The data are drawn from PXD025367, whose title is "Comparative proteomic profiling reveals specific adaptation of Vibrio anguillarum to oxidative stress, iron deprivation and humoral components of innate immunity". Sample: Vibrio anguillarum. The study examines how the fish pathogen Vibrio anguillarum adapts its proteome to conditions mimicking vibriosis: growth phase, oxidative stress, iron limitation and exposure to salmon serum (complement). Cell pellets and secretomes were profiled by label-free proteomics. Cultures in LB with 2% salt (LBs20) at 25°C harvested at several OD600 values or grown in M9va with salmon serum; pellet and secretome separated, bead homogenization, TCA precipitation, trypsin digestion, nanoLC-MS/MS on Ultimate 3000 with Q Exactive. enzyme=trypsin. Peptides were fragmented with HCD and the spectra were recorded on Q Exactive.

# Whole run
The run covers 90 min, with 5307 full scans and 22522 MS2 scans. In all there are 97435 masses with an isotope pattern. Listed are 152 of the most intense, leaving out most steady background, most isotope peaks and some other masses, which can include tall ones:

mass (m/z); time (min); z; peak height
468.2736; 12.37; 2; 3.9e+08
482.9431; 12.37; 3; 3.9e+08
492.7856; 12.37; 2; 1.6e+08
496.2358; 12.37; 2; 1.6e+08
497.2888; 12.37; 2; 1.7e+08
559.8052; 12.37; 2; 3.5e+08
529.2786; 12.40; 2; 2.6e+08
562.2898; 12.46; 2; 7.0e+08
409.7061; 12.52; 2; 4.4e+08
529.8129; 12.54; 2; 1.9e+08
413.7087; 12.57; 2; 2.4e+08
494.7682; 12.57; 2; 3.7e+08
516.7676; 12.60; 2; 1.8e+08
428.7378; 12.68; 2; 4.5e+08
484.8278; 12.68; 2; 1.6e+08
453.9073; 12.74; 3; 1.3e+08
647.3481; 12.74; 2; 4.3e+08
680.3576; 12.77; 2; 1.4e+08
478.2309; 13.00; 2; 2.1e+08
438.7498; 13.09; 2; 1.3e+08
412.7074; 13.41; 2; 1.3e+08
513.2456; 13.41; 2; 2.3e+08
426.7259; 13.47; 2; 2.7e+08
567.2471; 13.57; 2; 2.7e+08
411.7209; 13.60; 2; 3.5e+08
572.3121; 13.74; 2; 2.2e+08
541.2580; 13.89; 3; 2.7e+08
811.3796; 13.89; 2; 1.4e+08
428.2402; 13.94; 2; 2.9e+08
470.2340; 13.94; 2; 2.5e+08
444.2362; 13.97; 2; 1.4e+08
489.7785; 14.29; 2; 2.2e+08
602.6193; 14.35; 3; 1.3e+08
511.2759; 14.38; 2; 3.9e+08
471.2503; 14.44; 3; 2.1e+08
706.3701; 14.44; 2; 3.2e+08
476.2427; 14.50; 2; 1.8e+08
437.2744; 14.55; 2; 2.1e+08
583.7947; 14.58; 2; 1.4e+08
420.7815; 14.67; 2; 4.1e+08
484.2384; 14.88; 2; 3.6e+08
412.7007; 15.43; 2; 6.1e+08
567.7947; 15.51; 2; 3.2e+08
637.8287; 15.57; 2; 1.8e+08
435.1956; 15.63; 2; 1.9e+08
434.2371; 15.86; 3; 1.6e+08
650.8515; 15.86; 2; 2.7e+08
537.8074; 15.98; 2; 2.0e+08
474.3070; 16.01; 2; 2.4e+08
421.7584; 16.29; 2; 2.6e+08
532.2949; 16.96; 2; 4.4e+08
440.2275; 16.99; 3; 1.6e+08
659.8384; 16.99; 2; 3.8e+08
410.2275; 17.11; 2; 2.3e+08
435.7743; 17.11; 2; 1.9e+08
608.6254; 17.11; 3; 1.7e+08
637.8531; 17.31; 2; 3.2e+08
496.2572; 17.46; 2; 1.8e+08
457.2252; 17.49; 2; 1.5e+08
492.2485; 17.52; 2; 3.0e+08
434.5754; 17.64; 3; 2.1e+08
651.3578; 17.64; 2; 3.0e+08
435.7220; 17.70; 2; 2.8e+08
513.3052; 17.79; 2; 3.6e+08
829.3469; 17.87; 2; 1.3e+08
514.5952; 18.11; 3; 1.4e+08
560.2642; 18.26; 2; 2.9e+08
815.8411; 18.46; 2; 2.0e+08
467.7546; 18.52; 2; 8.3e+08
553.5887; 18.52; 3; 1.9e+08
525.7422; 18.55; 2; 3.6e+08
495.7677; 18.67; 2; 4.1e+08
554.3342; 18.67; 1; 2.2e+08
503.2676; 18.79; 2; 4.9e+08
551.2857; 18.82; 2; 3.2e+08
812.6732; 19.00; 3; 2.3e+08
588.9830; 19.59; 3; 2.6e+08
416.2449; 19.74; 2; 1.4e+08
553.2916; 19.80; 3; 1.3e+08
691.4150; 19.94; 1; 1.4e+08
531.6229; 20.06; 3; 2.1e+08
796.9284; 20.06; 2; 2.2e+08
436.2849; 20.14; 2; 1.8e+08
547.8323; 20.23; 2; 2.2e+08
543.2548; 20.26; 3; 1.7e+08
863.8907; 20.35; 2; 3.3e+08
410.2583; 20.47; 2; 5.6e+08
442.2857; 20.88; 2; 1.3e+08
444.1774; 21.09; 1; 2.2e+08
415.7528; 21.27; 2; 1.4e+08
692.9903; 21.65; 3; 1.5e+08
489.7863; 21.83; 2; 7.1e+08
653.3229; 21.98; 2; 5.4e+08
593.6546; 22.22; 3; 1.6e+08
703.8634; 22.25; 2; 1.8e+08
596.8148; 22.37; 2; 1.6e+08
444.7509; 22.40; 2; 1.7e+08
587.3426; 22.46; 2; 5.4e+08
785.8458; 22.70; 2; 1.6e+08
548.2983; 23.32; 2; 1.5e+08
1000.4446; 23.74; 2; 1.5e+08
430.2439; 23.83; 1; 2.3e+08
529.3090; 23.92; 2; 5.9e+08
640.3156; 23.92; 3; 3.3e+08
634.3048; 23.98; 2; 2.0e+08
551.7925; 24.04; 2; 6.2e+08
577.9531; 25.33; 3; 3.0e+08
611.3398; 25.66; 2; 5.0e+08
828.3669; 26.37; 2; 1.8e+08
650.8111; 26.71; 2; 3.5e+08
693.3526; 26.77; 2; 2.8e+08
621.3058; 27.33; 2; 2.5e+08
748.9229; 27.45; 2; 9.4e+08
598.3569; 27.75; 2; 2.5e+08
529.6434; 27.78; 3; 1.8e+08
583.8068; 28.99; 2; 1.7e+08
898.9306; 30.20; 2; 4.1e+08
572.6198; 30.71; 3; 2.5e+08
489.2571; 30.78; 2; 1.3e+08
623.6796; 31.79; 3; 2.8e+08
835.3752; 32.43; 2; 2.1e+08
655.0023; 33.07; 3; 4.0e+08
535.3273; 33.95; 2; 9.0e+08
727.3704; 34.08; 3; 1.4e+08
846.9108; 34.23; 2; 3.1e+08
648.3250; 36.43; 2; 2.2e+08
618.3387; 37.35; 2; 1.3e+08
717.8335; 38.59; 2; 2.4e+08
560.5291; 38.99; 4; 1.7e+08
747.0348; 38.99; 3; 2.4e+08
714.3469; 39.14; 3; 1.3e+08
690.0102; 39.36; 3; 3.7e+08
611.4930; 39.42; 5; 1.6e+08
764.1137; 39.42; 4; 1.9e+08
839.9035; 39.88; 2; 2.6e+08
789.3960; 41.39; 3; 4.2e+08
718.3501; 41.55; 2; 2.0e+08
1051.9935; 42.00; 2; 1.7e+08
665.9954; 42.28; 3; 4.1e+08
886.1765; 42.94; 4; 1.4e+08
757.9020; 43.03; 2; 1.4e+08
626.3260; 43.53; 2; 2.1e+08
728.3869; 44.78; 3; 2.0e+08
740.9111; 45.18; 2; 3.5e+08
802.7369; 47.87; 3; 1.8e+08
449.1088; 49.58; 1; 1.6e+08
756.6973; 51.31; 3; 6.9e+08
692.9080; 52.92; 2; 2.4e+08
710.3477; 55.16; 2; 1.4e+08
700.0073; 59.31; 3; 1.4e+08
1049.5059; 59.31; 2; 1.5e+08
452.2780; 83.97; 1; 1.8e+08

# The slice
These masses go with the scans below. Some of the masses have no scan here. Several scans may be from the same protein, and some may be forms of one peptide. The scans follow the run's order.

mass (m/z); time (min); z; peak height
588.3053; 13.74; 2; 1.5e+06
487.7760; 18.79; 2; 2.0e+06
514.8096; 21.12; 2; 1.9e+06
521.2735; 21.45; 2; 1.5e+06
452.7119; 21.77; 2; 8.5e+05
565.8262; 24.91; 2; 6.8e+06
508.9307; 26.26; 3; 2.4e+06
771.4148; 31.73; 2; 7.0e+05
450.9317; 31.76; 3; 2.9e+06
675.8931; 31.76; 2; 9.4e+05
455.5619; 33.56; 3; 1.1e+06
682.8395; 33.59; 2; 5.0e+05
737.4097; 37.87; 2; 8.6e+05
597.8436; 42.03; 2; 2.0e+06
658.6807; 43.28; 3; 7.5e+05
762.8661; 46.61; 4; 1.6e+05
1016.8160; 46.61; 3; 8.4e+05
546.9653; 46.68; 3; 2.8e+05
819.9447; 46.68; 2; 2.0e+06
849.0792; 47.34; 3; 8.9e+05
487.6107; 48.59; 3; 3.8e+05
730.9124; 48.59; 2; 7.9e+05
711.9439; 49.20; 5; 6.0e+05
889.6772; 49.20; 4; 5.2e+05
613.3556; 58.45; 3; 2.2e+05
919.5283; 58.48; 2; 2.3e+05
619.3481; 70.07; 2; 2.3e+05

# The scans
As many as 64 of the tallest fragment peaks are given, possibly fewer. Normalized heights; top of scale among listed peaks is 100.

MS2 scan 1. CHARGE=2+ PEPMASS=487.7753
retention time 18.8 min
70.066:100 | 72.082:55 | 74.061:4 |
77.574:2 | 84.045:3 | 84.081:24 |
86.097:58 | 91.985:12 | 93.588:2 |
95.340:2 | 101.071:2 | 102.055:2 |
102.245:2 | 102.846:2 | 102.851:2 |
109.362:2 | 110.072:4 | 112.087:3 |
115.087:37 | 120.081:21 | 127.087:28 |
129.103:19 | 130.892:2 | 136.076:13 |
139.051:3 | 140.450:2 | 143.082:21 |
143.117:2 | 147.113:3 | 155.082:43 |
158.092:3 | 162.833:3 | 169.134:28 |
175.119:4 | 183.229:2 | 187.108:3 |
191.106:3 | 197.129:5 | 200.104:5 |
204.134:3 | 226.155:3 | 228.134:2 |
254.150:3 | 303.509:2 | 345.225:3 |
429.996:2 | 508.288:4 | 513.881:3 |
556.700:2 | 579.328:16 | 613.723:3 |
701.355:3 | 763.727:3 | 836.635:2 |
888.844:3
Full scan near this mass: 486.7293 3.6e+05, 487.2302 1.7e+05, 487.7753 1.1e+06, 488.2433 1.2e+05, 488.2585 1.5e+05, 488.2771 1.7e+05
Proposed peptides:
  AAGPVAYLGR | 99%
From: Na(+)-translocating NADH-quinone reductase subunit A (nqrA, Q75R64)
Assigned peaks:
| m/z | ion |
|---|---|
| 175.119 | y1 |
| 345.225 | y3 |
| 508.288 | y4 |
| 579.328 | y5 |
| 143.082 | b2 |
| 200.104 | b3 |
| 158.092 | y1-NH3 |
| 115.087 | a2 |
| 127.087 | int(GP-CO) |
| 155.082 | int(GP) |
| 169.134 | int(PV-CO) |
| 197.129 | int(PV) |
| 254.150 | int(GPV) |
| 70.066 | P immonium |
| 72.082 | V immonium |
| 86.097 | L/I immonium |
| 112.087 | R-NH3 immonium |
| 136.076 | Y immonium |

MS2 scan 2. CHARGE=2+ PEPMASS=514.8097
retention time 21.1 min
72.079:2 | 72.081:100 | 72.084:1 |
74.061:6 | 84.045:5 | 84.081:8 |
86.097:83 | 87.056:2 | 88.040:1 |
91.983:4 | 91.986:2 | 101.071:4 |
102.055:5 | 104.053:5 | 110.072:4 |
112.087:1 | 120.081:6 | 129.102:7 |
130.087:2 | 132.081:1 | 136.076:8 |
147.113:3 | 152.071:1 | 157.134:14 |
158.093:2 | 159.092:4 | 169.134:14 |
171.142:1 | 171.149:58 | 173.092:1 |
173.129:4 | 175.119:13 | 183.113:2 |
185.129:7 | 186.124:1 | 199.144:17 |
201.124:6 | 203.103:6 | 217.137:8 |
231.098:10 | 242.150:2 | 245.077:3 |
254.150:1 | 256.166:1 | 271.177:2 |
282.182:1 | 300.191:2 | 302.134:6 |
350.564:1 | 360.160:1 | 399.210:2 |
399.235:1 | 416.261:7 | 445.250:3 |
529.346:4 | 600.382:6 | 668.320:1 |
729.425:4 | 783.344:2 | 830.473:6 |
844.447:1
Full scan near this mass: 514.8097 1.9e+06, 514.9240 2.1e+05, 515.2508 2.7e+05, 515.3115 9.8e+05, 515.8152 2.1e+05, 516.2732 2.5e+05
Proposed peptides:
  VVTEALGALR | 99%
From: Aspartate--tRNA ligase (aspS, A0AAW4AQY3)
Assigned peaks:
| m/z | ion |
|---|---|
| 175.119 | y1 |
| 416.261 | y4 |
| 529.346 | y5 |
| 600.382 | y6 |
| 729.425 | y7 |
| 830.473 | y8 |
| 199.144 | b2 |
| 300.191 | b3 |
| 158.093 | y1-NH3 |
| 271.177 | y2-NH3 |
| 399.235 | y4-NH3 |
| 282.182 | b3-H2O |
| 171.149 | a2 |
| 157.134 | int(AL-CO) |
| 173.129 | int(VT-CO) |
| 183.113 | int(VT-H2O) |
| 185.129 | int(AL) |
| 201.124 | int(VT) |
| 203.103 | int(TE-CO) |
| 231.098 | int(TE) |
| 242.150 | int(ALG) |
| 302.134 | int(TEA) |
| 72.081 | V immonium |
| 74.061 | T immonium |
| 84.045 | E-H2O immonium |
| 86.097 | L/I immonium |
| 102.055 | E immonium |
| 112.087 | R-NH3 immonium |

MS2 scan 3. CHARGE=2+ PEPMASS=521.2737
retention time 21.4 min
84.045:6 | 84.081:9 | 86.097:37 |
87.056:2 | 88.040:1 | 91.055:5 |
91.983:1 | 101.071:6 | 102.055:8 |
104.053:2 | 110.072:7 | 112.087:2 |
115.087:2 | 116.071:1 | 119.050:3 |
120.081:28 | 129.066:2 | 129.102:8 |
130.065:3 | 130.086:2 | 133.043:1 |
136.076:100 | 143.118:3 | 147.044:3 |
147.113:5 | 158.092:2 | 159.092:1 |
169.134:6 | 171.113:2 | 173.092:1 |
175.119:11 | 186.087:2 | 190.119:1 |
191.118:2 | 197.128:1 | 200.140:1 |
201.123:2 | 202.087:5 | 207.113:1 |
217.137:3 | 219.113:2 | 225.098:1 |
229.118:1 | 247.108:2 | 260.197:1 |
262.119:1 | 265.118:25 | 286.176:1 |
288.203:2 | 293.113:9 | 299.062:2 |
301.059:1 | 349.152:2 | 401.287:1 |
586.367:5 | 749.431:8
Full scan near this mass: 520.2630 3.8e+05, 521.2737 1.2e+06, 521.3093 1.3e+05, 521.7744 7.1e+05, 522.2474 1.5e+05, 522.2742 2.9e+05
Proposed peptides:
  YEYGQLLR | 99%
From: Na(+)-translocating NADH-quinone reductase subunit A (nqrA, Q75R64)
Assigned peaks:
| m/z | ion |
|---|---|
| 175.119 | y1 |
| 288.203 | y2 |
| 401.287 | y3 |
| 586.367 | y5 |
| 749.431 | y6 |
| 293.113 | b2 |
| 158.092 | y1-NH3 |
| 265.118 | a2 |
| 186.087 | int(GQ) |
| 349.152 | int(YGQ) |
| 84.045 | E-H2O immonium |
| 86.097 | L/I immonium |
| 101.071 | Q immonium |
| 102.055 | E immonium |
| 112.087 | R-NH3 immonium |
| 136.076 | Y immonium |

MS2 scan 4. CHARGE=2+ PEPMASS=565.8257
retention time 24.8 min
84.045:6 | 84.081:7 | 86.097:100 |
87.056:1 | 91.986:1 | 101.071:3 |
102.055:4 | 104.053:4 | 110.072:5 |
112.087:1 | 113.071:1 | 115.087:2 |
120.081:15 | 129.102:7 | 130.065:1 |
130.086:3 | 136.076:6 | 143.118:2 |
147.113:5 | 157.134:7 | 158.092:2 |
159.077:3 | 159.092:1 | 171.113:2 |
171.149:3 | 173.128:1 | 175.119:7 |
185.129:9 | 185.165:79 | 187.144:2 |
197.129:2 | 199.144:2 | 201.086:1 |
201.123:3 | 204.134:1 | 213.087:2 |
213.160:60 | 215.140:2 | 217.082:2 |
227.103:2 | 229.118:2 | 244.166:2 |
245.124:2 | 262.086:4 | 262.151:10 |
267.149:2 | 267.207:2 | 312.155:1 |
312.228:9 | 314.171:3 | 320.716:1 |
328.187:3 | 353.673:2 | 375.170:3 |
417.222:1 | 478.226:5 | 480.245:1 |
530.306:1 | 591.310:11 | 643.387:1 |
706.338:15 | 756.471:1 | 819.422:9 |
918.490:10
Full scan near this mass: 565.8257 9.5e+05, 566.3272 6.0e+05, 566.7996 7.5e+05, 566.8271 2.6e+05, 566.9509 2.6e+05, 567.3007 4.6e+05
Proposed peptides:
  IVVIDISESR | 99%
From: Peptide deformylase (def, A0A241P0I6)
Assigned peaks:
| m/z | ion |
|---|---|
| 175.119 | y1 |
| 262.151 | y2 |
| 478.226 | y4 |
| 591.310 | y5 |
| 706.338 | y6 |
| 353.673 | y6 2+ |
| 819.422 | y7 |
| 918.490 | y8 |
| 213.160 | b2 |
| 312.228 | b3 |
| 158.092 | y1-NH3 |
| 245.124 | y2-NH3 |
| 185.165 | a2 |
| 171.149 | int(VV-CO) |
| 173.128 | int(IS-CO) |
| 199.144 | int(VV) |
| 201.123 | int(IS) |
| 217.082 | int(SE) |
| 229.118 | int(ID) |
| 328.187 | int(VID) |
| 84.045 | E-H2O immonium |
| 86.097 | L/I immonium |
| 102.055 | E immonium |
| 112.087 | R-NH3 immonium |

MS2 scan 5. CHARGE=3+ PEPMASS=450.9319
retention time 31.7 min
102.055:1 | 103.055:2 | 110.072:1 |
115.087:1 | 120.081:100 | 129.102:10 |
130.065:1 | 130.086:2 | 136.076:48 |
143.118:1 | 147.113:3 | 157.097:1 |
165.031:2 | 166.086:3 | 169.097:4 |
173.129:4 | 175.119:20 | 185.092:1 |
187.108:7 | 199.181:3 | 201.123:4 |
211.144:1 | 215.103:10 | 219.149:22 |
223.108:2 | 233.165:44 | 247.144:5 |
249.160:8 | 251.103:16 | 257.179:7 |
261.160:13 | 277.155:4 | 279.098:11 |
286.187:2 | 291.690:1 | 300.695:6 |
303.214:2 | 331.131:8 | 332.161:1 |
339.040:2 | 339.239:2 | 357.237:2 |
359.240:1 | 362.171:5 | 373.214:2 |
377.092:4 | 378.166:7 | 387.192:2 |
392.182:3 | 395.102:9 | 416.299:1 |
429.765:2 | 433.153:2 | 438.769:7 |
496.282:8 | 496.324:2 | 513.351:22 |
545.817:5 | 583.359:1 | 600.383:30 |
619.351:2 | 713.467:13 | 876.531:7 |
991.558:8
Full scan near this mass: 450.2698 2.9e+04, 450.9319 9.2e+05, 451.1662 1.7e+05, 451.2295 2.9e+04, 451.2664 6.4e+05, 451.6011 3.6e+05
Proposed peptides:
  LFVDYLSPLKR | 99%
From: Peptide deformylase (def, A0A241P0I6)
Assigned peaks:
| m/z | ion |
|---|---|
| 175.119 | y1 |
| 303.214 | y2 |
| 416.299 | y3 |
| 513.351 | y4 |
| 257.179 | y4 2+ |
| 600.383 | y5 |
| 300.695 | y5 2+ |
| 713.467 | y6 |
| 357.237 | y6 2+ |
| 876.531 | y7 |
| 438.769 | y7 2+ |
| 991.558 | y8 |
| 496.282 | y8 2+ |
| 545.817 | y9 2+ |
| 619.351 | y10 2+ |
| 261.160 | b2 |
| 286.187 | y2-NH3 |
| 496.324 | y4-NH3 |
| 583.359 | y5-NH3 |
| 291.690 | y5-H2O 2+ |
| 429.765 | y7-H2O 2+ |
| 233.165 | a2 |
| 157.097 | int(SP-CO) |
| 173.129 | int(LS-CO) |
| 185.092 | int(SP) |
| 187.108 | int(VD-CO) |
| 201.123 | int(LS) |
| 211.144 | int(PL) |
| 215.103 | int(VD) |
| 219.149 | int(FV-CO) |
| 247.144 | int(FV) |
| 249.160 | int(YL-CO) |
| 251.103 | int(DY-CO) |
| 277.155 | int(YL) |
| 279.098 | int(DY) |
| 339.239 | int(PLK) |
| 362.171 | int(FVD) |
| 378.166 | int(VDY) |
| 392.182 | int(DYL) |
| 120.081 | F immonium |
| 136.076 | Y immonium |

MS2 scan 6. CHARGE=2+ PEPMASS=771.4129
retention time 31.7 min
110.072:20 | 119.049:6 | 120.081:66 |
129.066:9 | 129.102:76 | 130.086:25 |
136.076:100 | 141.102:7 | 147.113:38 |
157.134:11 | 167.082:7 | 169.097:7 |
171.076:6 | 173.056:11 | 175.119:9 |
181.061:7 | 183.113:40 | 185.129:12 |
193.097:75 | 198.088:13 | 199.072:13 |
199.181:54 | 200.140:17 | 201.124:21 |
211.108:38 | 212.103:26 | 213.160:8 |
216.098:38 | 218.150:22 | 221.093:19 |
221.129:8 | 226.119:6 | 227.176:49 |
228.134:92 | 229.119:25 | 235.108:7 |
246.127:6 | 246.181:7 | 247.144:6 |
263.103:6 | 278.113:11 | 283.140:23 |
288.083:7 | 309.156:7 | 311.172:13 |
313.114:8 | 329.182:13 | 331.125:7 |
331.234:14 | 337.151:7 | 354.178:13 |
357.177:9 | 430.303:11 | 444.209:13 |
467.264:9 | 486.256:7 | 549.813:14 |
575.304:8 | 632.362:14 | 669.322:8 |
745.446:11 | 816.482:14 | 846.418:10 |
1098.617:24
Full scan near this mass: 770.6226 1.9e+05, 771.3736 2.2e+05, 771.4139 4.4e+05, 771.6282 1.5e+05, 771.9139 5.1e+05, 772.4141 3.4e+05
Proposed peptides:
  LNTDPNAALSDVLAK | 99%
From: Multidrug efflux RND transporter permease subunit (DYL72_07095, A0A7U6J4Y1)
Assigned peaks:
| m/z | ion |
|---|---|
| 147.113 | y1 |
| 218.150 | y2 |
| 331.234 | y3 |
| 430.303 | y4 |
| 632.362 | y6 |
| 745.446 | y7 |
| 816.482 | y8 |
| 1098.617 | y11 |
| 549.813 | y11 2+ |
| 228.134 | b2 |
| 329.182 | b3 |
| 444.209 | b4 |
| 129.102 | y1-H2O |
| 130.086 | y1-NH3 |
| 201.124 | y2-NH3 |
| 211.108 | b2-NH3 |
| 311.172 | b3-H2O |
| 200.140 | a2 |
| 283.140 | int(PNA) |
| 313.114 | int(NTD-H2O) |
| 331.125 | int(NTD) |
| 354.178 | int(PNAA) |
| 467.264 | int(PNAAL) |

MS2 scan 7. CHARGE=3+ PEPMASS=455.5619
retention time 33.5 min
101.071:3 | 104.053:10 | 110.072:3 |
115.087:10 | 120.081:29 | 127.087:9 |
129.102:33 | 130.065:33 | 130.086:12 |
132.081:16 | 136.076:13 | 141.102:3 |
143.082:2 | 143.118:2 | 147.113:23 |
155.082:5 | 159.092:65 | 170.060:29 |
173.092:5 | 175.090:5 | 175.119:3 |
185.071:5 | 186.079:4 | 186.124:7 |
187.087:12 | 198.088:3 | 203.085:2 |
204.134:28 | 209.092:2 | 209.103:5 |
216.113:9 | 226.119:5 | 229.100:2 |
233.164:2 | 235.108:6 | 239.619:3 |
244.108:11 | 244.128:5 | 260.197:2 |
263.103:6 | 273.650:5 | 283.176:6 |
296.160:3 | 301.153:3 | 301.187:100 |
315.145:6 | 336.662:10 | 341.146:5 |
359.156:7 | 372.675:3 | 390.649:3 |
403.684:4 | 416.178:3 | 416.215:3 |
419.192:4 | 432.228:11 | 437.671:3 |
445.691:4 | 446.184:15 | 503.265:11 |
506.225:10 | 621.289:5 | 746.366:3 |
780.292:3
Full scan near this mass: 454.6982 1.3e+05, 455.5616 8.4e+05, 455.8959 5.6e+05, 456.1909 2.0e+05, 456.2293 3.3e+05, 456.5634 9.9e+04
Proposed peptides:
  DKDFLGWAMPGK | 99%
From: Na(+)-translocating NADH-quinone reductase subunit A (nqrA, Q75R64)
Assigned peaks:
| m/z | ion |
|---|---|
| 147.113 | y1 |
| 204.134 | y2 |
| 301.187 | y3 |
| 432.228 | y4 |
| 503.265 | y5 |
| 746.366 | y7 |
| 244.128 | b2 |
| 359.156 | b3 |
| 506.225 | b4 |
| 129.102 | y1-H2O |
| 130.086 | y1-NH3 |
| 186.124 | y2-H2O |
| 283.176 | y3-H2O |
| 336.662 | y6-NH3 2+ |
| 226.119 | b2-H2O |
| 341.146 | b3-H2O |
| 301.153 | b5-H2O 2+ |
| 127.087 | int(PG-CO) |
| 155.082 | int(PG) |
| 175.090 | int(AM-CO) |
| 203.085 | int(AM) |
| 216.113 | int(GW-CO) |
| 229.100 | int(MP) |
| 235.108 | int(DF-CO) |
| 244.108 | int(GW) |
| 263.103 | int(DF) |
| 315.145 | int(GWA) |
| 446.184 | int(GWAM) |
| 104.053 | M immonium |
| 120.081 | F immonium |
| 159.092 | W immonium |

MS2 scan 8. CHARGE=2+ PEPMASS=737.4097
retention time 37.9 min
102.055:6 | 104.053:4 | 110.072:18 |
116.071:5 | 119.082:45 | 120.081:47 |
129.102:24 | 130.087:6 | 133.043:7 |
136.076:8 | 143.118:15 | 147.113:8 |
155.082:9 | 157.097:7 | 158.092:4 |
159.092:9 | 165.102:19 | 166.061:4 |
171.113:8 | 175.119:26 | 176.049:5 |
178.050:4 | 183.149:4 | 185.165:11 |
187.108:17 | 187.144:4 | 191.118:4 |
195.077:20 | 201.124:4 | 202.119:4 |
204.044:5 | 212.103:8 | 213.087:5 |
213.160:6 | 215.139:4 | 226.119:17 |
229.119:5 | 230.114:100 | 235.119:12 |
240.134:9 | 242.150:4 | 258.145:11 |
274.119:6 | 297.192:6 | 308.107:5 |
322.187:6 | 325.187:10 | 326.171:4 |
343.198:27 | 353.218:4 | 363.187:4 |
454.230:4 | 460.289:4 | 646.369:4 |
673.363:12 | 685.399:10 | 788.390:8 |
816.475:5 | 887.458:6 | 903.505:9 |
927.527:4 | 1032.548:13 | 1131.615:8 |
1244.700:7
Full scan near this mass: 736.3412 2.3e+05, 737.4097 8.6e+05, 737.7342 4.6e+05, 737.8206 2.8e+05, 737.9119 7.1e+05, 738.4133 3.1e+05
Proposed peptides:
  TQLVESGLWTALR | 99%
From: Na(+)-translocating NADH-quinone reductase subunit A (nqrA, Q75R64)
Assigned peaks:
| m/z | ion |
|---|---|
| 175.119 | y1 |
| 460.289 | y4 |
| 646.369 | y5 |
| 816.475 | y7 |
| 903.505 | y8 |
| 1032.548 | y9 |
| 1131.615 | y10 |
| 1244.700 | y11 |
| 230.114 | b2 |
| 343.198 | b3 |
| 158.092 | y1-NH3 |
| 212.103 | b2-H2O |
| 213.087 | b2-NH3 |
| 325.187 | b3-H2O |
| 326.171 | b3-NH3 |
| 202.119 | a2 |
| 240.134 | int(SGL-H2O) |
| 258.145 | int(SGL) |
| 102.055 | E immonium |
| 159.092 | W immonium |

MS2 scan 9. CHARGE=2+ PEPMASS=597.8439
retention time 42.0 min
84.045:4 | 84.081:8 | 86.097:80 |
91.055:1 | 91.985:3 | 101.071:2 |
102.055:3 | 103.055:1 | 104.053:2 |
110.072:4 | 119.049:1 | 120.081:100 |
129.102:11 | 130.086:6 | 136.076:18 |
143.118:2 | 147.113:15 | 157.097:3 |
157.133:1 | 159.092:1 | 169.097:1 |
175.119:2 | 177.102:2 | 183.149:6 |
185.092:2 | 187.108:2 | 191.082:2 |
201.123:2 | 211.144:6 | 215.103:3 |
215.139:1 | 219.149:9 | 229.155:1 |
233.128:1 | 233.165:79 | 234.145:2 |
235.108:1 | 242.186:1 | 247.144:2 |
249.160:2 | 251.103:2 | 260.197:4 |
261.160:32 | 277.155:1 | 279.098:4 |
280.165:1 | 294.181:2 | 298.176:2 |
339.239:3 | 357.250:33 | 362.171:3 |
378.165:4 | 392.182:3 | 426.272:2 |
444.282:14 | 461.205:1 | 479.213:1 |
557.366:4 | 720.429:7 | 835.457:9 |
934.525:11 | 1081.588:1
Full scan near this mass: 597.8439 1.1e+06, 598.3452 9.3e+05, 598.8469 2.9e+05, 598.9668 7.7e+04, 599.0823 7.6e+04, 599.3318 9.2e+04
Compared with scan 5, the neutral mass is about 156.10 Da lighter. The peaks in common include scan 5's b2. Moved by the same mass: scan 5's y2 to 147.113 (y1 here), y3 to 260.197 (y2 here), y4 to 357.250 (y3 here), y5 to 444.282 (y4 here), y6 to 557.366 (y5 here).
Proposed peptides:
  LFVDYLSPLK | 99%
From: Peptide deformylase (def, A0A241P0I6)
Assigned peaks:
| m/z | ion |
|---|---|
| 147.113 | y1 |
| 260.197 | y2 |
| 357.250 | y3 |
| 444.282 | y4 |
| 557.366 | y5 |
| 720.429 | y6 |
| 835.457 | y7 |
| 934.525 | y8 |
| 1081.588 | y9 |
| 261.160 | b2 |
| 129.102 | y1-H2O |
| 130.086 | y1-NH3 |
| 242.186 | y2-H2O |
| 339.239 | y3-H2O |
| 426.272 | y4-H2O |
| 233.165 | a2 |
| 157.097 | int(SP-CO) |
| 183.149 | int(PL-CO) |
| 185.092 | int(SP) |
| 187.108 | int(VD-CO) |
| 201.123 | int(LS) |
| 211.144 | int(PL) |
| 215.103 | int(VD) |
| 219.149 | int(FV-CO) |
| 247.144 | int(FV) |
| 249.160 | int(YL-CO) |
| 251.103 | int(DY-CO) |
| 277.155 | int(YL) |
| 279.098 | int(DY) |
| 280.165 | int(LSP-H2O) |
| 298.176 | int(LSP) |
| 362.171 | int(FVD) |
| 378.165 | int(VDY) |
| 392.182 | int(DYL) |
| 479.213 | int(DYLS) |
| 84.081 | K-NH3 immonium |
| 86.097 | L/I immonium |
| 120.081 | F immonium |
| 136.076 | Y immonium |

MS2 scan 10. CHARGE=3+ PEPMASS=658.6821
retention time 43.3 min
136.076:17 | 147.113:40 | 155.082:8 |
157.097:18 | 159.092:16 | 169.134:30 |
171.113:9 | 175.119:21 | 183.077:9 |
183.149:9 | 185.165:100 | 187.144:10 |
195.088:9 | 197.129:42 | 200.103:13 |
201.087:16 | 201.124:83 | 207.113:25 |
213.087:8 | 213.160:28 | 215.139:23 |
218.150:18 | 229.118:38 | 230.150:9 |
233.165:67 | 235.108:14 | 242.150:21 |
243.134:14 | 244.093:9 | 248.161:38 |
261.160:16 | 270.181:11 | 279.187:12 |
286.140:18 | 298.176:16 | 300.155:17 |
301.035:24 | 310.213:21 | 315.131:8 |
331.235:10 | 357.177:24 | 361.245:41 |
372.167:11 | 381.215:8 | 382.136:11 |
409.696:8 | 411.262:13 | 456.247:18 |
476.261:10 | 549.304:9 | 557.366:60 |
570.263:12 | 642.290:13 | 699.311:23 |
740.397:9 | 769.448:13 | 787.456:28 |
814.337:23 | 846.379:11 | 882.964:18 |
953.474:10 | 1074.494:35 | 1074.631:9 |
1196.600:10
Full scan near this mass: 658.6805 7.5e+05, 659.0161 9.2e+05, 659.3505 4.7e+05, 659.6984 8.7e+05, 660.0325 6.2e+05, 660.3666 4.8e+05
Proposed peptides:
  FLDEHGFLDIETPVLTK | 99%
From: Aspartate--tRNA ligase (aspS, A0AAW4AQY3)
Assigned peaks:
| m/z | ion |
|---|---|
| 147.113 | y1 |
| 248.161 | y2 |
| 361.245 | y3 |
| 557.366 | y5 |
| 279.187 | y5 2+ |
| 787.456 | y7 |
| 261.160 | b2 |
| 642.290 | b5 |
| 699.311 | b6 |
| 846.379 | b7 |
| 1074.494 | b9 |
| 230.150 | y2-H2O |
| 270.181 | y5-H2O 2+ |
| 769.448 | y7-H2O |
| 233.165 | a2 |
| 298.176 | int(TPV) |
| 310.213 | int(PVL) |
| 382.136 | int(DEH) |
| 411.262 | int(TPVL) |

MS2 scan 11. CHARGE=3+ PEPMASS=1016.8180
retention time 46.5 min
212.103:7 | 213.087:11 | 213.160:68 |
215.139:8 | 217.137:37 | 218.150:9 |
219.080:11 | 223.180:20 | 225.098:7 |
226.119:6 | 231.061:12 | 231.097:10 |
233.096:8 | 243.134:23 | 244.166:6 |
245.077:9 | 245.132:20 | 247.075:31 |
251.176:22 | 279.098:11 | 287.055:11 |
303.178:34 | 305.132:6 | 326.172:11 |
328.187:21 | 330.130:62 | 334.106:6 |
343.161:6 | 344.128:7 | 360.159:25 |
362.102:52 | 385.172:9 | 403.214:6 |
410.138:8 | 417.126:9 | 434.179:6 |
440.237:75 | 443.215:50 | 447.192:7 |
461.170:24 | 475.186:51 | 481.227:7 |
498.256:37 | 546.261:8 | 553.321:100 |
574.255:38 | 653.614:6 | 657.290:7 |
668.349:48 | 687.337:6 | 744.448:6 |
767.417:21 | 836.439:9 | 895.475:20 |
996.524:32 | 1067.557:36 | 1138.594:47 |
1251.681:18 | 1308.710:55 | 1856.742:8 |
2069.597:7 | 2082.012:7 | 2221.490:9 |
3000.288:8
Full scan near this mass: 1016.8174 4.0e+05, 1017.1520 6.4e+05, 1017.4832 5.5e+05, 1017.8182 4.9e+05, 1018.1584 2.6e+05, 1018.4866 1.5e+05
Proposed peptides:
  IVDDMIETMYDEDGIGLAATQVDIHQR | 99%
From: Peptide deformylase (def, A0A241P0I6)
Assigned peaks:
| m/z | ion |
|---|---|
| 303.178 | y2 |
| 440.237 | y3 |
| 553.321 | y4 |
| 668.349 | y5 |
| 767.417 | y6 |
| 895.475 | y7 |
| 996.524 | y8 |
| 1067.557 | y9 |
| 1138.594 | y10 |
| 1251.681 | y11 |
| 1308.710 | y12 |
| 213.160 | b2 |
| 328.187 | b3 |
| 443.215 | b4 |
| 574.255 | b5 |
| 687.337 | b6 |
| 546.261 | a5 |
| 213.087 | int(ET-H2O) |
| 215.139 | int(IE-CO) |
| 217.137 | int(MI-CO) |
| 219.080 | int(DM-CO) |
| 231.061 | int(DD) |
| 231.097 | int(ET) |
| 233.096 | int(TM) |
| 243.134 | int(IE) |
| 245.077 | int(DE) |
| 245.132 | int(MI) |
| 247.075 | int(DM) |
| 279.098 | int(YD) |
| 330.130 | int(VDD) |
| 343.161 | int(QVD) |
| 360.159 | int(DMI) |
| 362.102 | int(DDM) |
| 410.138 | int(MYD) |
| 417.126 | int(DEDG) |
| 461.170 | int(VDDM) |
| 475.186 | int(DDMI) |

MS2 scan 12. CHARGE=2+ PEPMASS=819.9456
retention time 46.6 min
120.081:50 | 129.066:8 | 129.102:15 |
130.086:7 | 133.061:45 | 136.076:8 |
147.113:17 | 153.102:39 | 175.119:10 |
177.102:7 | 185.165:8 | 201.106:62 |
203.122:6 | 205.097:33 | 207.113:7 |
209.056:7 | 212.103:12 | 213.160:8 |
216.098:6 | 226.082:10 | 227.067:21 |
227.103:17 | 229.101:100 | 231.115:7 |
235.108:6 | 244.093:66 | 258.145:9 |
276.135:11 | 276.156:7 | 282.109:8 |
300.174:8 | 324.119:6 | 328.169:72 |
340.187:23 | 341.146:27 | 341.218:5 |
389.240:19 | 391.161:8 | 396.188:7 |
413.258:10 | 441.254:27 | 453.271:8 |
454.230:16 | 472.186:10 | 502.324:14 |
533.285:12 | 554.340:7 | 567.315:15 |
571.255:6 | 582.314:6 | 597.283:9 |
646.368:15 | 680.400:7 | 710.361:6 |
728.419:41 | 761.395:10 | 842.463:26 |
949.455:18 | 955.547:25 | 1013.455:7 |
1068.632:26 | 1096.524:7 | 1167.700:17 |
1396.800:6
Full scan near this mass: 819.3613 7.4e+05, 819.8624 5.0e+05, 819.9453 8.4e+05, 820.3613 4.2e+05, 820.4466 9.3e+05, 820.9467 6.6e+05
Proposed peptides:
  DQPMVLINPEILEK | 99%
From: Peptide deformylase (def, A0A241P0I6)
Assigned peaks:
| m/z | ion |
|---|---|
| 147.113 | y1 |
| 276.156 | y2 |
| 389.240 | y3 |
| 502.324 | y4 |
| 728.419 | y6 |
| 842.463 | y7 |
| 955.547 | y8 |
| 1068.632 | y9 |
| 1167.700 | y10 |
| 244.093 | b2 |
| 341.146 | b3 |
| 472.186 | b4 |
| 571.255 | b5 |
| 129.102 | y1-H2O |
| 130.086 | y1-NH3 |
| 258.145 | y2-H2O |
| 226.082 | b2-H2O |
| 227.067 | b2-NH3 |
| 324.119 | b3-NH3 |
| 216.098 | a2 |
| 328.169 | int(PMV) |
| 340.187 | int(PEI) |
| 341.218 | int(LIN) |
| 441.254 | int(PMVL) |
| 453.271 | int(PEIL) |
| 454.230 | int(INPE) |
| 554.340 | int(PMVLI) |
| 582.314 | int(PEILE) |
Likely interfering peptide: FGADSFGMDLGAFM(+15.99)R/2 at m/z 819.36, with y1 175.119, b2 205.097, b3 276.135, b4 391.161, y5 597.283, y9 1013.455

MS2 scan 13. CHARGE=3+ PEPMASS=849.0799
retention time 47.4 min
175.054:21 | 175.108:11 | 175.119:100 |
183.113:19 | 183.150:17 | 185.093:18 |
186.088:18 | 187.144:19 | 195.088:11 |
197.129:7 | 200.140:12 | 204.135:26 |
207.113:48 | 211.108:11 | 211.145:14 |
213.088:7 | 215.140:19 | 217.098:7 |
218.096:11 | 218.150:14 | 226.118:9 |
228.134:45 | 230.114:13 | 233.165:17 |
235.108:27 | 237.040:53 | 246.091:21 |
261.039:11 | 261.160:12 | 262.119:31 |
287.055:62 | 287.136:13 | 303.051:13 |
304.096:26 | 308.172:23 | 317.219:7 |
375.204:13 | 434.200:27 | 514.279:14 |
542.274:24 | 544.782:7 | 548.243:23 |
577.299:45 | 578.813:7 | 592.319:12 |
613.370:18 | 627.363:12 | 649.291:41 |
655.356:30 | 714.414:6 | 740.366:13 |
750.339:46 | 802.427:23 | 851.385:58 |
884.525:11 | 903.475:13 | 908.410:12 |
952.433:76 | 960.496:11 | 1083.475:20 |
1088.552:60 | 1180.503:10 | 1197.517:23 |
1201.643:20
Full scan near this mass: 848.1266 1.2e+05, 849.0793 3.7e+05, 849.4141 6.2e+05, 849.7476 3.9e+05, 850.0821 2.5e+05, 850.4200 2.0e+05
Proposed peptides:
  SFLGHLFTGQLFNMTTTTNGSDR | 99%
From: Na(+)-translocating NADH-quinone reductase subunit A (nqrA, Q75R64)
Assigned peaks:
| m/z | ion |
|---|---|
| 175.119 | y1 |
| 434.200 | y4 |
| 548.243 | y5 |
| 649.291 | y6 |
| 750.339 | y7 |
| 851.385 | y8 |
| 952.433 | y9 |
| 1083.475 | y10 |
| 1197.517 | y11 |
| 235.108 | b2 |
| 542.274 | b5 |
| 655.356 | b6 |
| 802.427 | b7 |
| 903.475 | b8 |
| 960.496 | b9 |
| 1088.552 | b10 |
| 544.782 | b10 2+ |
| 1201.643 | b11 |
| 217.098 | b2-H2O |
| 592.319 | b11-H2O 2+ |
| 207.113 | a2 |
| 514.279 | a5 |
| 627.363 | a6 |
| 186.088 | int(GQ) |
| 195.088 | int(GH) |
| 218.096 | int(NM-CO) |
| 233.165 | int(FL-CO) |
| 246.091 | int(NM) |
| 261.160 | int(FL) |
| 262.119 | int(FN) |
| 287.136 | int(TGQ) |
| 308.172 | int(LGH) |
| 375.204 | int(LFN) |

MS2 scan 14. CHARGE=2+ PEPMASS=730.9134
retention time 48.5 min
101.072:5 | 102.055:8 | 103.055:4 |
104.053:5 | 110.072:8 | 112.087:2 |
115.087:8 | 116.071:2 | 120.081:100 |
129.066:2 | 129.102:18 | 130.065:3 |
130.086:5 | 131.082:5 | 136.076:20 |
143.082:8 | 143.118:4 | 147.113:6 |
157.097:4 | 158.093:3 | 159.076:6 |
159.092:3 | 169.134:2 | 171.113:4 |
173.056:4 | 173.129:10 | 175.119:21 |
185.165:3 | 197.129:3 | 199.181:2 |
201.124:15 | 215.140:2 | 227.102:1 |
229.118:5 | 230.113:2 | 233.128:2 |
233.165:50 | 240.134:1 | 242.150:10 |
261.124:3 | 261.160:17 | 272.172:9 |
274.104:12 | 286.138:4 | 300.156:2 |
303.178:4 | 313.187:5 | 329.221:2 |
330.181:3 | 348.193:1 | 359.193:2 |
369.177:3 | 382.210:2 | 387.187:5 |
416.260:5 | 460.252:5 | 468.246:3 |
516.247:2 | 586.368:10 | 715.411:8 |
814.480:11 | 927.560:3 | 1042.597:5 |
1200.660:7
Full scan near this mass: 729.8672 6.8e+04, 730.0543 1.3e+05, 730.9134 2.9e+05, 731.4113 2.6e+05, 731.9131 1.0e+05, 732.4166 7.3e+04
Proposed peptides:
  FLSADIVEGILQR | 99%
From: Aspartate--tRNA ligase (aspS, A0AAW4AQY3)
Assigned peaks:
| m/z | ion |
|---|---|
| 175.119 | y1 |
| 303.178 | y2 |
| 416.260 | y3 |
| 586.368 | y5 |
| 715.411 | y6 |
| 814.480 | y7 |
| 927.560 | y8 |
| 1042.597 | y9 |
| 1200.660 | y11 |
| 261.160 | b2 |
| 348.193 | b3 |
| 158.093 | y1-NH3 |
| 330.181 | b3-H2O |
| 516.247 | b5-H2O |
| 233.165 | a2 |
| 131.082 | int(SA-CO) |
| 143.118 | int(GI-CO) |
| 159.076 | int(SA) |
| 171.113 | int(GI) |
| 173.129 | int(LS-CO) |
| 201.124 | int(LS) |
| 229.118 | int(DI) |
| 242.150 | int(LQ) |
| 274.104 | int(SAD) |
| 286.138 | int(VEG) |
| 300.156 | int(ADI) |
| 387.187 | int(LSAD) |
| 101.072 | Q immonium |
| 102.055 | E immonium |
| 112.087 | R-NH3 immonium |
| 120.081 | F immonium |

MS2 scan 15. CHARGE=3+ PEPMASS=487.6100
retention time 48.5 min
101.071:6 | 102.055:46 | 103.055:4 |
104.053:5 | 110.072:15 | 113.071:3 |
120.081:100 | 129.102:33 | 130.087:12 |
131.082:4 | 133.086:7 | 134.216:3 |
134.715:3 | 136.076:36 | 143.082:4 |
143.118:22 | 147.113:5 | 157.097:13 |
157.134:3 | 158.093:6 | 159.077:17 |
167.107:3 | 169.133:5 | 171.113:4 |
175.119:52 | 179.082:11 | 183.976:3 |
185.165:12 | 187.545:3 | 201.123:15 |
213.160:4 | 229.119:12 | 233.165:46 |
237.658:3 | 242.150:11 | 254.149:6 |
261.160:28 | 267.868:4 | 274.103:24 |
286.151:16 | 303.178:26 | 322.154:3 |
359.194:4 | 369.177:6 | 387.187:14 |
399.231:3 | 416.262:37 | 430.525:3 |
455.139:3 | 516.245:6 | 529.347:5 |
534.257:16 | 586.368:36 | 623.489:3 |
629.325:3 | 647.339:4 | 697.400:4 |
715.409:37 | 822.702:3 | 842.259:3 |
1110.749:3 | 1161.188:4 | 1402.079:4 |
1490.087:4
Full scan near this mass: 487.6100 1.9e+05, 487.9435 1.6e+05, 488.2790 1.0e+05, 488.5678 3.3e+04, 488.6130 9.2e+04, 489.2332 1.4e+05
Same neutral mass as scan 14, at another charge and at about the same time. Shared peaks include that scan's b2, y1, y2, y3, y5 and y6.
Proposed peptides:
  FLSADIVEGILQR | 99%
From: Aspartate--tRNA ligase (aspS, A0AAW4AQY3)
Assigned peaks:
| m/z | ion |
|---|---|
| 175.119 | y1 |
| 303.178 | y2 |
| 416.262 | y3 |
| 529.347 | y4 |
| 586.368 | y5 |
| 715.409 | y6 |
| 261.160 | b2 |
| 534.257 | b5 |
| 647.339 | b6 |
| 158.093 | y1-NH3 |
| 286.151 | y2-NH3 |
| 399.231 | y3-NH3 |
| 697.400 | y6-H2O |
| 516.245 | b5-H2O |
| 629.325 | b6-H2O |
| 233.165 | a2 |
| 131.082 | int(SA-CO) |
| 143.118 | int(GI-CO) |
| 159.077 | int(SA) |
| 171.113 | int(GI) |
| 185.165 | int(IV-CO) |
| 201.123 | int(LS) |
| 213.160 | int(IV) |
| 229.119 | int(DI) |
| 242.150 | int(LQ) |
| 274.103 | int(SAD) |
| 387.187 | int(LSAD) |
| 101.071 | Q immonium |
| 102.055 | E immonium |
| 120.081 | F immonium |

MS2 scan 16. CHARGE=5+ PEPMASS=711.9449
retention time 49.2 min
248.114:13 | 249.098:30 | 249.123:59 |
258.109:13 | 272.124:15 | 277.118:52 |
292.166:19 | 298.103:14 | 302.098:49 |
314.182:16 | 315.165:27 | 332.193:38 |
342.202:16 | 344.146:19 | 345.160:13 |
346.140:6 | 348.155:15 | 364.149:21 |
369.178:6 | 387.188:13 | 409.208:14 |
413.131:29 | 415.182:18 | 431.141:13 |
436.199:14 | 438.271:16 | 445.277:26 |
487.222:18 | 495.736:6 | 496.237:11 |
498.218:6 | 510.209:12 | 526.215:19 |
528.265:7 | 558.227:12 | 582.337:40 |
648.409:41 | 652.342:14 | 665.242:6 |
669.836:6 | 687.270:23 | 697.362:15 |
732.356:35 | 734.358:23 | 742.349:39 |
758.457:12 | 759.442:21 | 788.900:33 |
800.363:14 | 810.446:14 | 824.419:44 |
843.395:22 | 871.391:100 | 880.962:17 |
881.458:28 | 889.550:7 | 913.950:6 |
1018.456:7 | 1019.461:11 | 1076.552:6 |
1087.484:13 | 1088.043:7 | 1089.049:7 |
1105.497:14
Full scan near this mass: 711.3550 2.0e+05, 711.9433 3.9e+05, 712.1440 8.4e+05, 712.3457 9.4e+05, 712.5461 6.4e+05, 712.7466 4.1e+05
Proposed peptides:
  ALDRDGNEFSFEADDLLAIC(+57.02)VQHELDHLQGK | 99%
From: Peptide deformylase (def, A0A241P0I6)
Assigned peaks:
| m/z | ion |
|---|---|
| 332.193 | y3 |
| 445.277 | y4 |
| 582.337 | y5 |
| 697.362 | y6 |
| 810.446 | y7 |
| 1076.552 | y9 |
| 652.342 | y11 2+ |
| 732.356 | y12 2+ |
| 788.900 | y13 2+ |
| 824.419 | y14 2+ |
| 880.962 | y15 2+ |
| 1088.043 | y19 2+ |
| 742.349 | b7 |
| 871.391 | b8 |
| 436.199 | b8 2+ |
| 1018.456 | b9 |
| 1105.497 | b10 |
| 314.182 | y3-H2O |
| 315.165 | y3-NH3 |
| 1087.484 | b10-H2O |
| 843.395 | a8 |
| 302.098 | int(ADD) |
| 342.202 | int(DLL) |
| 344.146 | int(DDL) |
| 345.160 | int(AIC(+57.02)) |
| 346.140 | int(EFS-H2O) |
| 348.155 | int(FEA) |
| 364.149 | int(EFS) |
| 415.182 | int(ADDL) |
| 431.141 | int(EADD) |
| 881.458 | y15 2+ isotope |

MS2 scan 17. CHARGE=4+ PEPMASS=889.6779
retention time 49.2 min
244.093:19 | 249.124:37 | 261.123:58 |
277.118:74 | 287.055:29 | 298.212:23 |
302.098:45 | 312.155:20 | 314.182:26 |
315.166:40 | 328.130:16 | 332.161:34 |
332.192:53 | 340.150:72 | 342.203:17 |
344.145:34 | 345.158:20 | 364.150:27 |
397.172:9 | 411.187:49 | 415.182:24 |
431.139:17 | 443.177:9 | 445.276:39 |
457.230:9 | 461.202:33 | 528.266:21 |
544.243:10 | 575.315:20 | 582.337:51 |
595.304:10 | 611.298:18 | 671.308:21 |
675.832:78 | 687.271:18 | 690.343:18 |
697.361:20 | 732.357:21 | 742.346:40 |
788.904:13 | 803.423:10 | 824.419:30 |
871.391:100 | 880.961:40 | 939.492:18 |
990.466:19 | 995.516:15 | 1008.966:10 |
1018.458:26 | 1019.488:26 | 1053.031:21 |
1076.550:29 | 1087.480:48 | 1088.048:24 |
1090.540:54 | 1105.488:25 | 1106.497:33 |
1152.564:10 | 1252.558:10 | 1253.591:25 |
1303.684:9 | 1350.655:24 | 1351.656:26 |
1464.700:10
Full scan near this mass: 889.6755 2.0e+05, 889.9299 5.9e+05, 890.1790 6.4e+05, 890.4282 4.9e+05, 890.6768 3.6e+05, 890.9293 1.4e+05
Same neutral mass as scan 16, in a different charge state and at about the same time. Shared peaks include that scan's y5, y6, y9, y12 2+, y13 2+, y14 2+, y15 2+ and y19 2+.
Proposed peptides:
  ALDRDGNEFSFEADDLLAIC(+57.02)VQHELDHLQGK | 99%
From: Peptide deformylase (def, A0A241P0I6)
Assigned peaks:
| m/z | ion |
|---|---|
| 332.192 | y3 |
| 445.276 | y4 |
| 582.337 | y5 |
| 697.361 | y6 |
| 939.492 | y8 |
| 1076.550 | y9 |
| 1303.684 | y11 |
| 732.357 | y12 2+ |
| 788.904 | y13 2+ |
| 824.419 | y14 2+ |
| 880.961 | y15 2+ |
| 1088.048 | y19 2+ |
| 1152.564 | y20 2+ |
| 1464.700 | y25 2+ |
| 742.346 | b7 |
| 871.391 | b8 |
| 1018.458 | b9 |
| 1105.488 | b10 |
| 1252.558 | b11 |
| 990.466 | b18 2+ |
| 314.182 | y3-H2O |
| 315.166 | y3-NH3 |
| 1087.480 | b10-H2O |
| 544.243 | b10-H2O 2+ |
| 298.212 | int(LLA) |
| 302.098 | int(ADD) |
| 342.203 | int(DLL) |
| 344.145 | int(DDL) |
| 345.158 | int(AIC(+57.02)) |
| 364.150 | int(EFS) |
| 415.182 | int(ADDL) |
| 431.139 | int(EADD) |
| 457.230 | int(DDLL) |
| 1106.497 | b10 isotope |

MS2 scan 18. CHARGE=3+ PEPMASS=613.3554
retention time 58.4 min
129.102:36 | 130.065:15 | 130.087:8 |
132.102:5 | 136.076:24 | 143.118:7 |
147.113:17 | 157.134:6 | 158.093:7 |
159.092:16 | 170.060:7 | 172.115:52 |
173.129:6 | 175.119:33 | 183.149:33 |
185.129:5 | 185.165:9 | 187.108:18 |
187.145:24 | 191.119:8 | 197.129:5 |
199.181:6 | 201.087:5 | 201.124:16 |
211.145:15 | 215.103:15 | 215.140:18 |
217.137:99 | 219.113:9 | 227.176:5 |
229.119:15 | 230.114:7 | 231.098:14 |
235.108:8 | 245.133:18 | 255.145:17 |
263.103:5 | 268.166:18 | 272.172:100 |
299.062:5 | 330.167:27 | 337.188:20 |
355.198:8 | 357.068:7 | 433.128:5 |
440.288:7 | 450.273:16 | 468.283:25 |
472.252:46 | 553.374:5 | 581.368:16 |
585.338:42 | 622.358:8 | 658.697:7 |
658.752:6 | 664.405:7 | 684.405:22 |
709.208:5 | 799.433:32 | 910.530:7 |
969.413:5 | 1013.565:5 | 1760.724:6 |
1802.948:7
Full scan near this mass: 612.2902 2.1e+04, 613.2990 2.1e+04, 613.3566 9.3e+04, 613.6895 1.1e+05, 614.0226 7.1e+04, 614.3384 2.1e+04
Proposed peptides:
  MIPLGSLITIDVIAEPR | 99%
From: Multidrug efflux RND transporter permease subunit (DYL72_07095, A0A7U6J4Y1)
Assigned peaks:
| m/z | ion |
|---|---|
| 175.119 | y1 |
| 272.172 | y2 |
| 472.252 | y4 |
| 585.338 | y5 |
| 684.405 | y6 |
| 799.433 | y7 |
| 1013.565 | y9 |
| 245.133 | b2 |
| 158.093 | y1-NH3 |
| 255.145 | y2-NH3 |
| 217.137 | a2 |
| 268.166 | int(PLG) |
| 330.167 | int(TID) |
| 355.198 | int(PLGS) |
| 468.283 | int(PLGSL) |
| 581.368 | int(PLGSLI) |

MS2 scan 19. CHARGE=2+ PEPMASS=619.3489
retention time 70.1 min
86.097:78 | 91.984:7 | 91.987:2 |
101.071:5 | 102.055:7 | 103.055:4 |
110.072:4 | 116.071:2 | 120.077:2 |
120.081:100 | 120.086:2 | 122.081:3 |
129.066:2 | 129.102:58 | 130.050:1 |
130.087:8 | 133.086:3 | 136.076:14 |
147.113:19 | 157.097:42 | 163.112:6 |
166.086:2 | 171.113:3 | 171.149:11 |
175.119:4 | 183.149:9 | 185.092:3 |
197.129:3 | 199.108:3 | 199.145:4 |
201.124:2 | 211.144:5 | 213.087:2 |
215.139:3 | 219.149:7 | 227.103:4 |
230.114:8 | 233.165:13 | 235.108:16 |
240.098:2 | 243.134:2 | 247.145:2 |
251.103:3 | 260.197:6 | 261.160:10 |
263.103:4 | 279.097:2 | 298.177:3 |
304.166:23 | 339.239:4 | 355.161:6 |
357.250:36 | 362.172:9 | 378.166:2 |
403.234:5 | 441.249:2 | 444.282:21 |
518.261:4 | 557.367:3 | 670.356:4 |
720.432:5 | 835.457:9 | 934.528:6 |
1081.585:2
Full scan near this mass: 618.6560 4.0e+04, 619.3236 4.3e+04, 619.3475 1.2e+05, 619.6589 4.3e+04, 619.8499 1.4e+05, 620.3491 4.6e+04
Against scan 9, this peptide measures about 43.01 Da heavier. Recurring here: that scan's y2, y3, y4, y5, y6, y7, y8 and y9. Moved by the same mass: that scan's b2 to 304.166.
Proposed peptides:
  (+43.01)-LFVDYLSPLK | 90%
From: Peptide deformylase (def, A0A241P0I6)
Assigned peaks:
| m/z | ion |
|---|---|
| 147.113 | y1 |
| 260.197 | y2 |
| 357.250 | y3 |
| 444.282 | y4 |
| 557.367 | y5 |
| 720.432 | y6 |
| 835.457 | y7 |
| 934.528 | y8 |
| 1081.585 | y9 |
| 157.097 | b1 |
| 304.166 | b2 |
| 403.234 | b3 |
| 518.261 | b4 |
| 130.087 | y1-NH3 |
| 339.239 | y3-H2O |
| 129.102 | a1 |
| 183.149 | int(PL-CO) |
| 185.092 | int(SP) |
| 201.124 | int(LS) |
| 211.144 | int(PL) |
| 219.149 | int(FV-CO) |
| 247.145 | int(FV) |
| 251.103 | int(DY-CO) |
| 279.097 | int(DY) |
| 298.177 | int(LSP) |
| 362.172 | int(FVD) |
| 378.166 | int(VDY) |
| 86.097 | L/I immonium |
| 120.081 | F immonium |
| 136.076 | Y immonium |

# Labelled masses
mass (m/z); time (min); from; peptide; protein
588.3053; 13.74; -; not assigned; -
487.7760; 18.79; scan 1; AAGPVAYLGR; nqrA
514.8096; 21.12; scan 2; VVTEALGALR; aspS
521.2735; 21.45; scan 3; YEYGQLLR; nqrA
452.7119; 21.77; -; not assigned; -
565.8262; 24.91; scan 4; IVVIDISESR; def
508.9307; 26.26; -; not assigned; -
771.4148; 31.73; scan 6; LNTDPNAALSDVLAK; Multidrug efflux RND transporter permease subunit (A0A7U6J4Y1)
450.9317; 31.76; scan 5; LFVDYLSPLKR; def
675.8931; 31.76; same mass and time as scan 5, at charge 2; LFVDYLSPLKR; def
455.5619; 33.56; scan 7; DKDFLGWAMPGK; nqrA
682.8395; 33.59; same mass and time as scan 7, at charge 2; DKDFLGWAMPGK; nqrA
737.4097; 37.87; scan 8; TQLVESGLWTALR; nqrA
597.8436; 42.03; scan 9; LFVDYLSPLK; def
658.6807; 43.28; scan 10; FLDEHGFLDIETPVLTK; aspS
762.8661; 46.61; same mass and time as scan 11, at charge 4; IVDDMIETMYDEDGIGLAATQVDIHQR; def
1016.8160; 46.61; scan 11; IVDDMIETMYDEDGIGLAATQVDIHQR; def
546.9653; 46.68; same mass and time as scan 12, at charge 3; DQPMVLINPEILEK; def
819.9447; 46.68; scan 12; DQPMVLINPEILEK; def
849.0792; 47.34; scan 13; SFLGHLFTGQLFNMTTTTNGSDR; nqrA
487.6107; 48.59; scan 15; FLSADIVEGILQR; aspS
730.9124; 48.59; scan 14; FLSADIVEGILQR; aspS
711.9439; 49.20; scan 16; ALDRDGNEFSFEADDLLAIC(+57.02)VQHELDHLQGK; def
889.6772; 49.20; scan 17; ALDRDGNEFSFEADDLLAIC(+57.02)VQHELDHLQGK; def
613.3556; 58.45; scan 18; MIPLGSLITIDVIAEPR; Multidrug efflux RND transporter permease subunit (A0A7U6J4Y1)
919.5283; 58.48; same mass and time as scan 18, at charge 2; MIPLGSLITIDVIAEPR; Multidrug efflux RND transporter permease subunit (A0A7U6J4Y1)
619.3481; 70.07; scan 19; (+43.01)-LFVDYLSPLK; def

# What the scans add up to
- Scans 1, 3, 7, 8 and 13: 5 peptides of Na(+)-translocating NADH-quinone reductase subunit A (nqrA, Q75R64). These scans cover residues 120-132, 309-318, 331-342, 350-372 and 429-436 of its 446 residues.
- Scans 2, 10, 14 and 15: 3 peptides of Aspartate--tRNA ligase (aspS, A0AAW4AQY3). These scans cover residues 151-167, 371-383 and 401-410 of its 591 residues.
- Scans 4, 5, 9, 11, 12, 16, 17 and 19: 6 peptides of Peptide deformylase (def, A0A241P0I6). These scans cover residues 56-106 and 136-177 of its 194 residues.
- Scans 6 and 18: 2 peptides of Multidrug efflux RND transporter permease subunit (DYL72_07095, A0A7U6J4Y1). These scans cover residues 97-111 and 772-788 of its 1040 residues.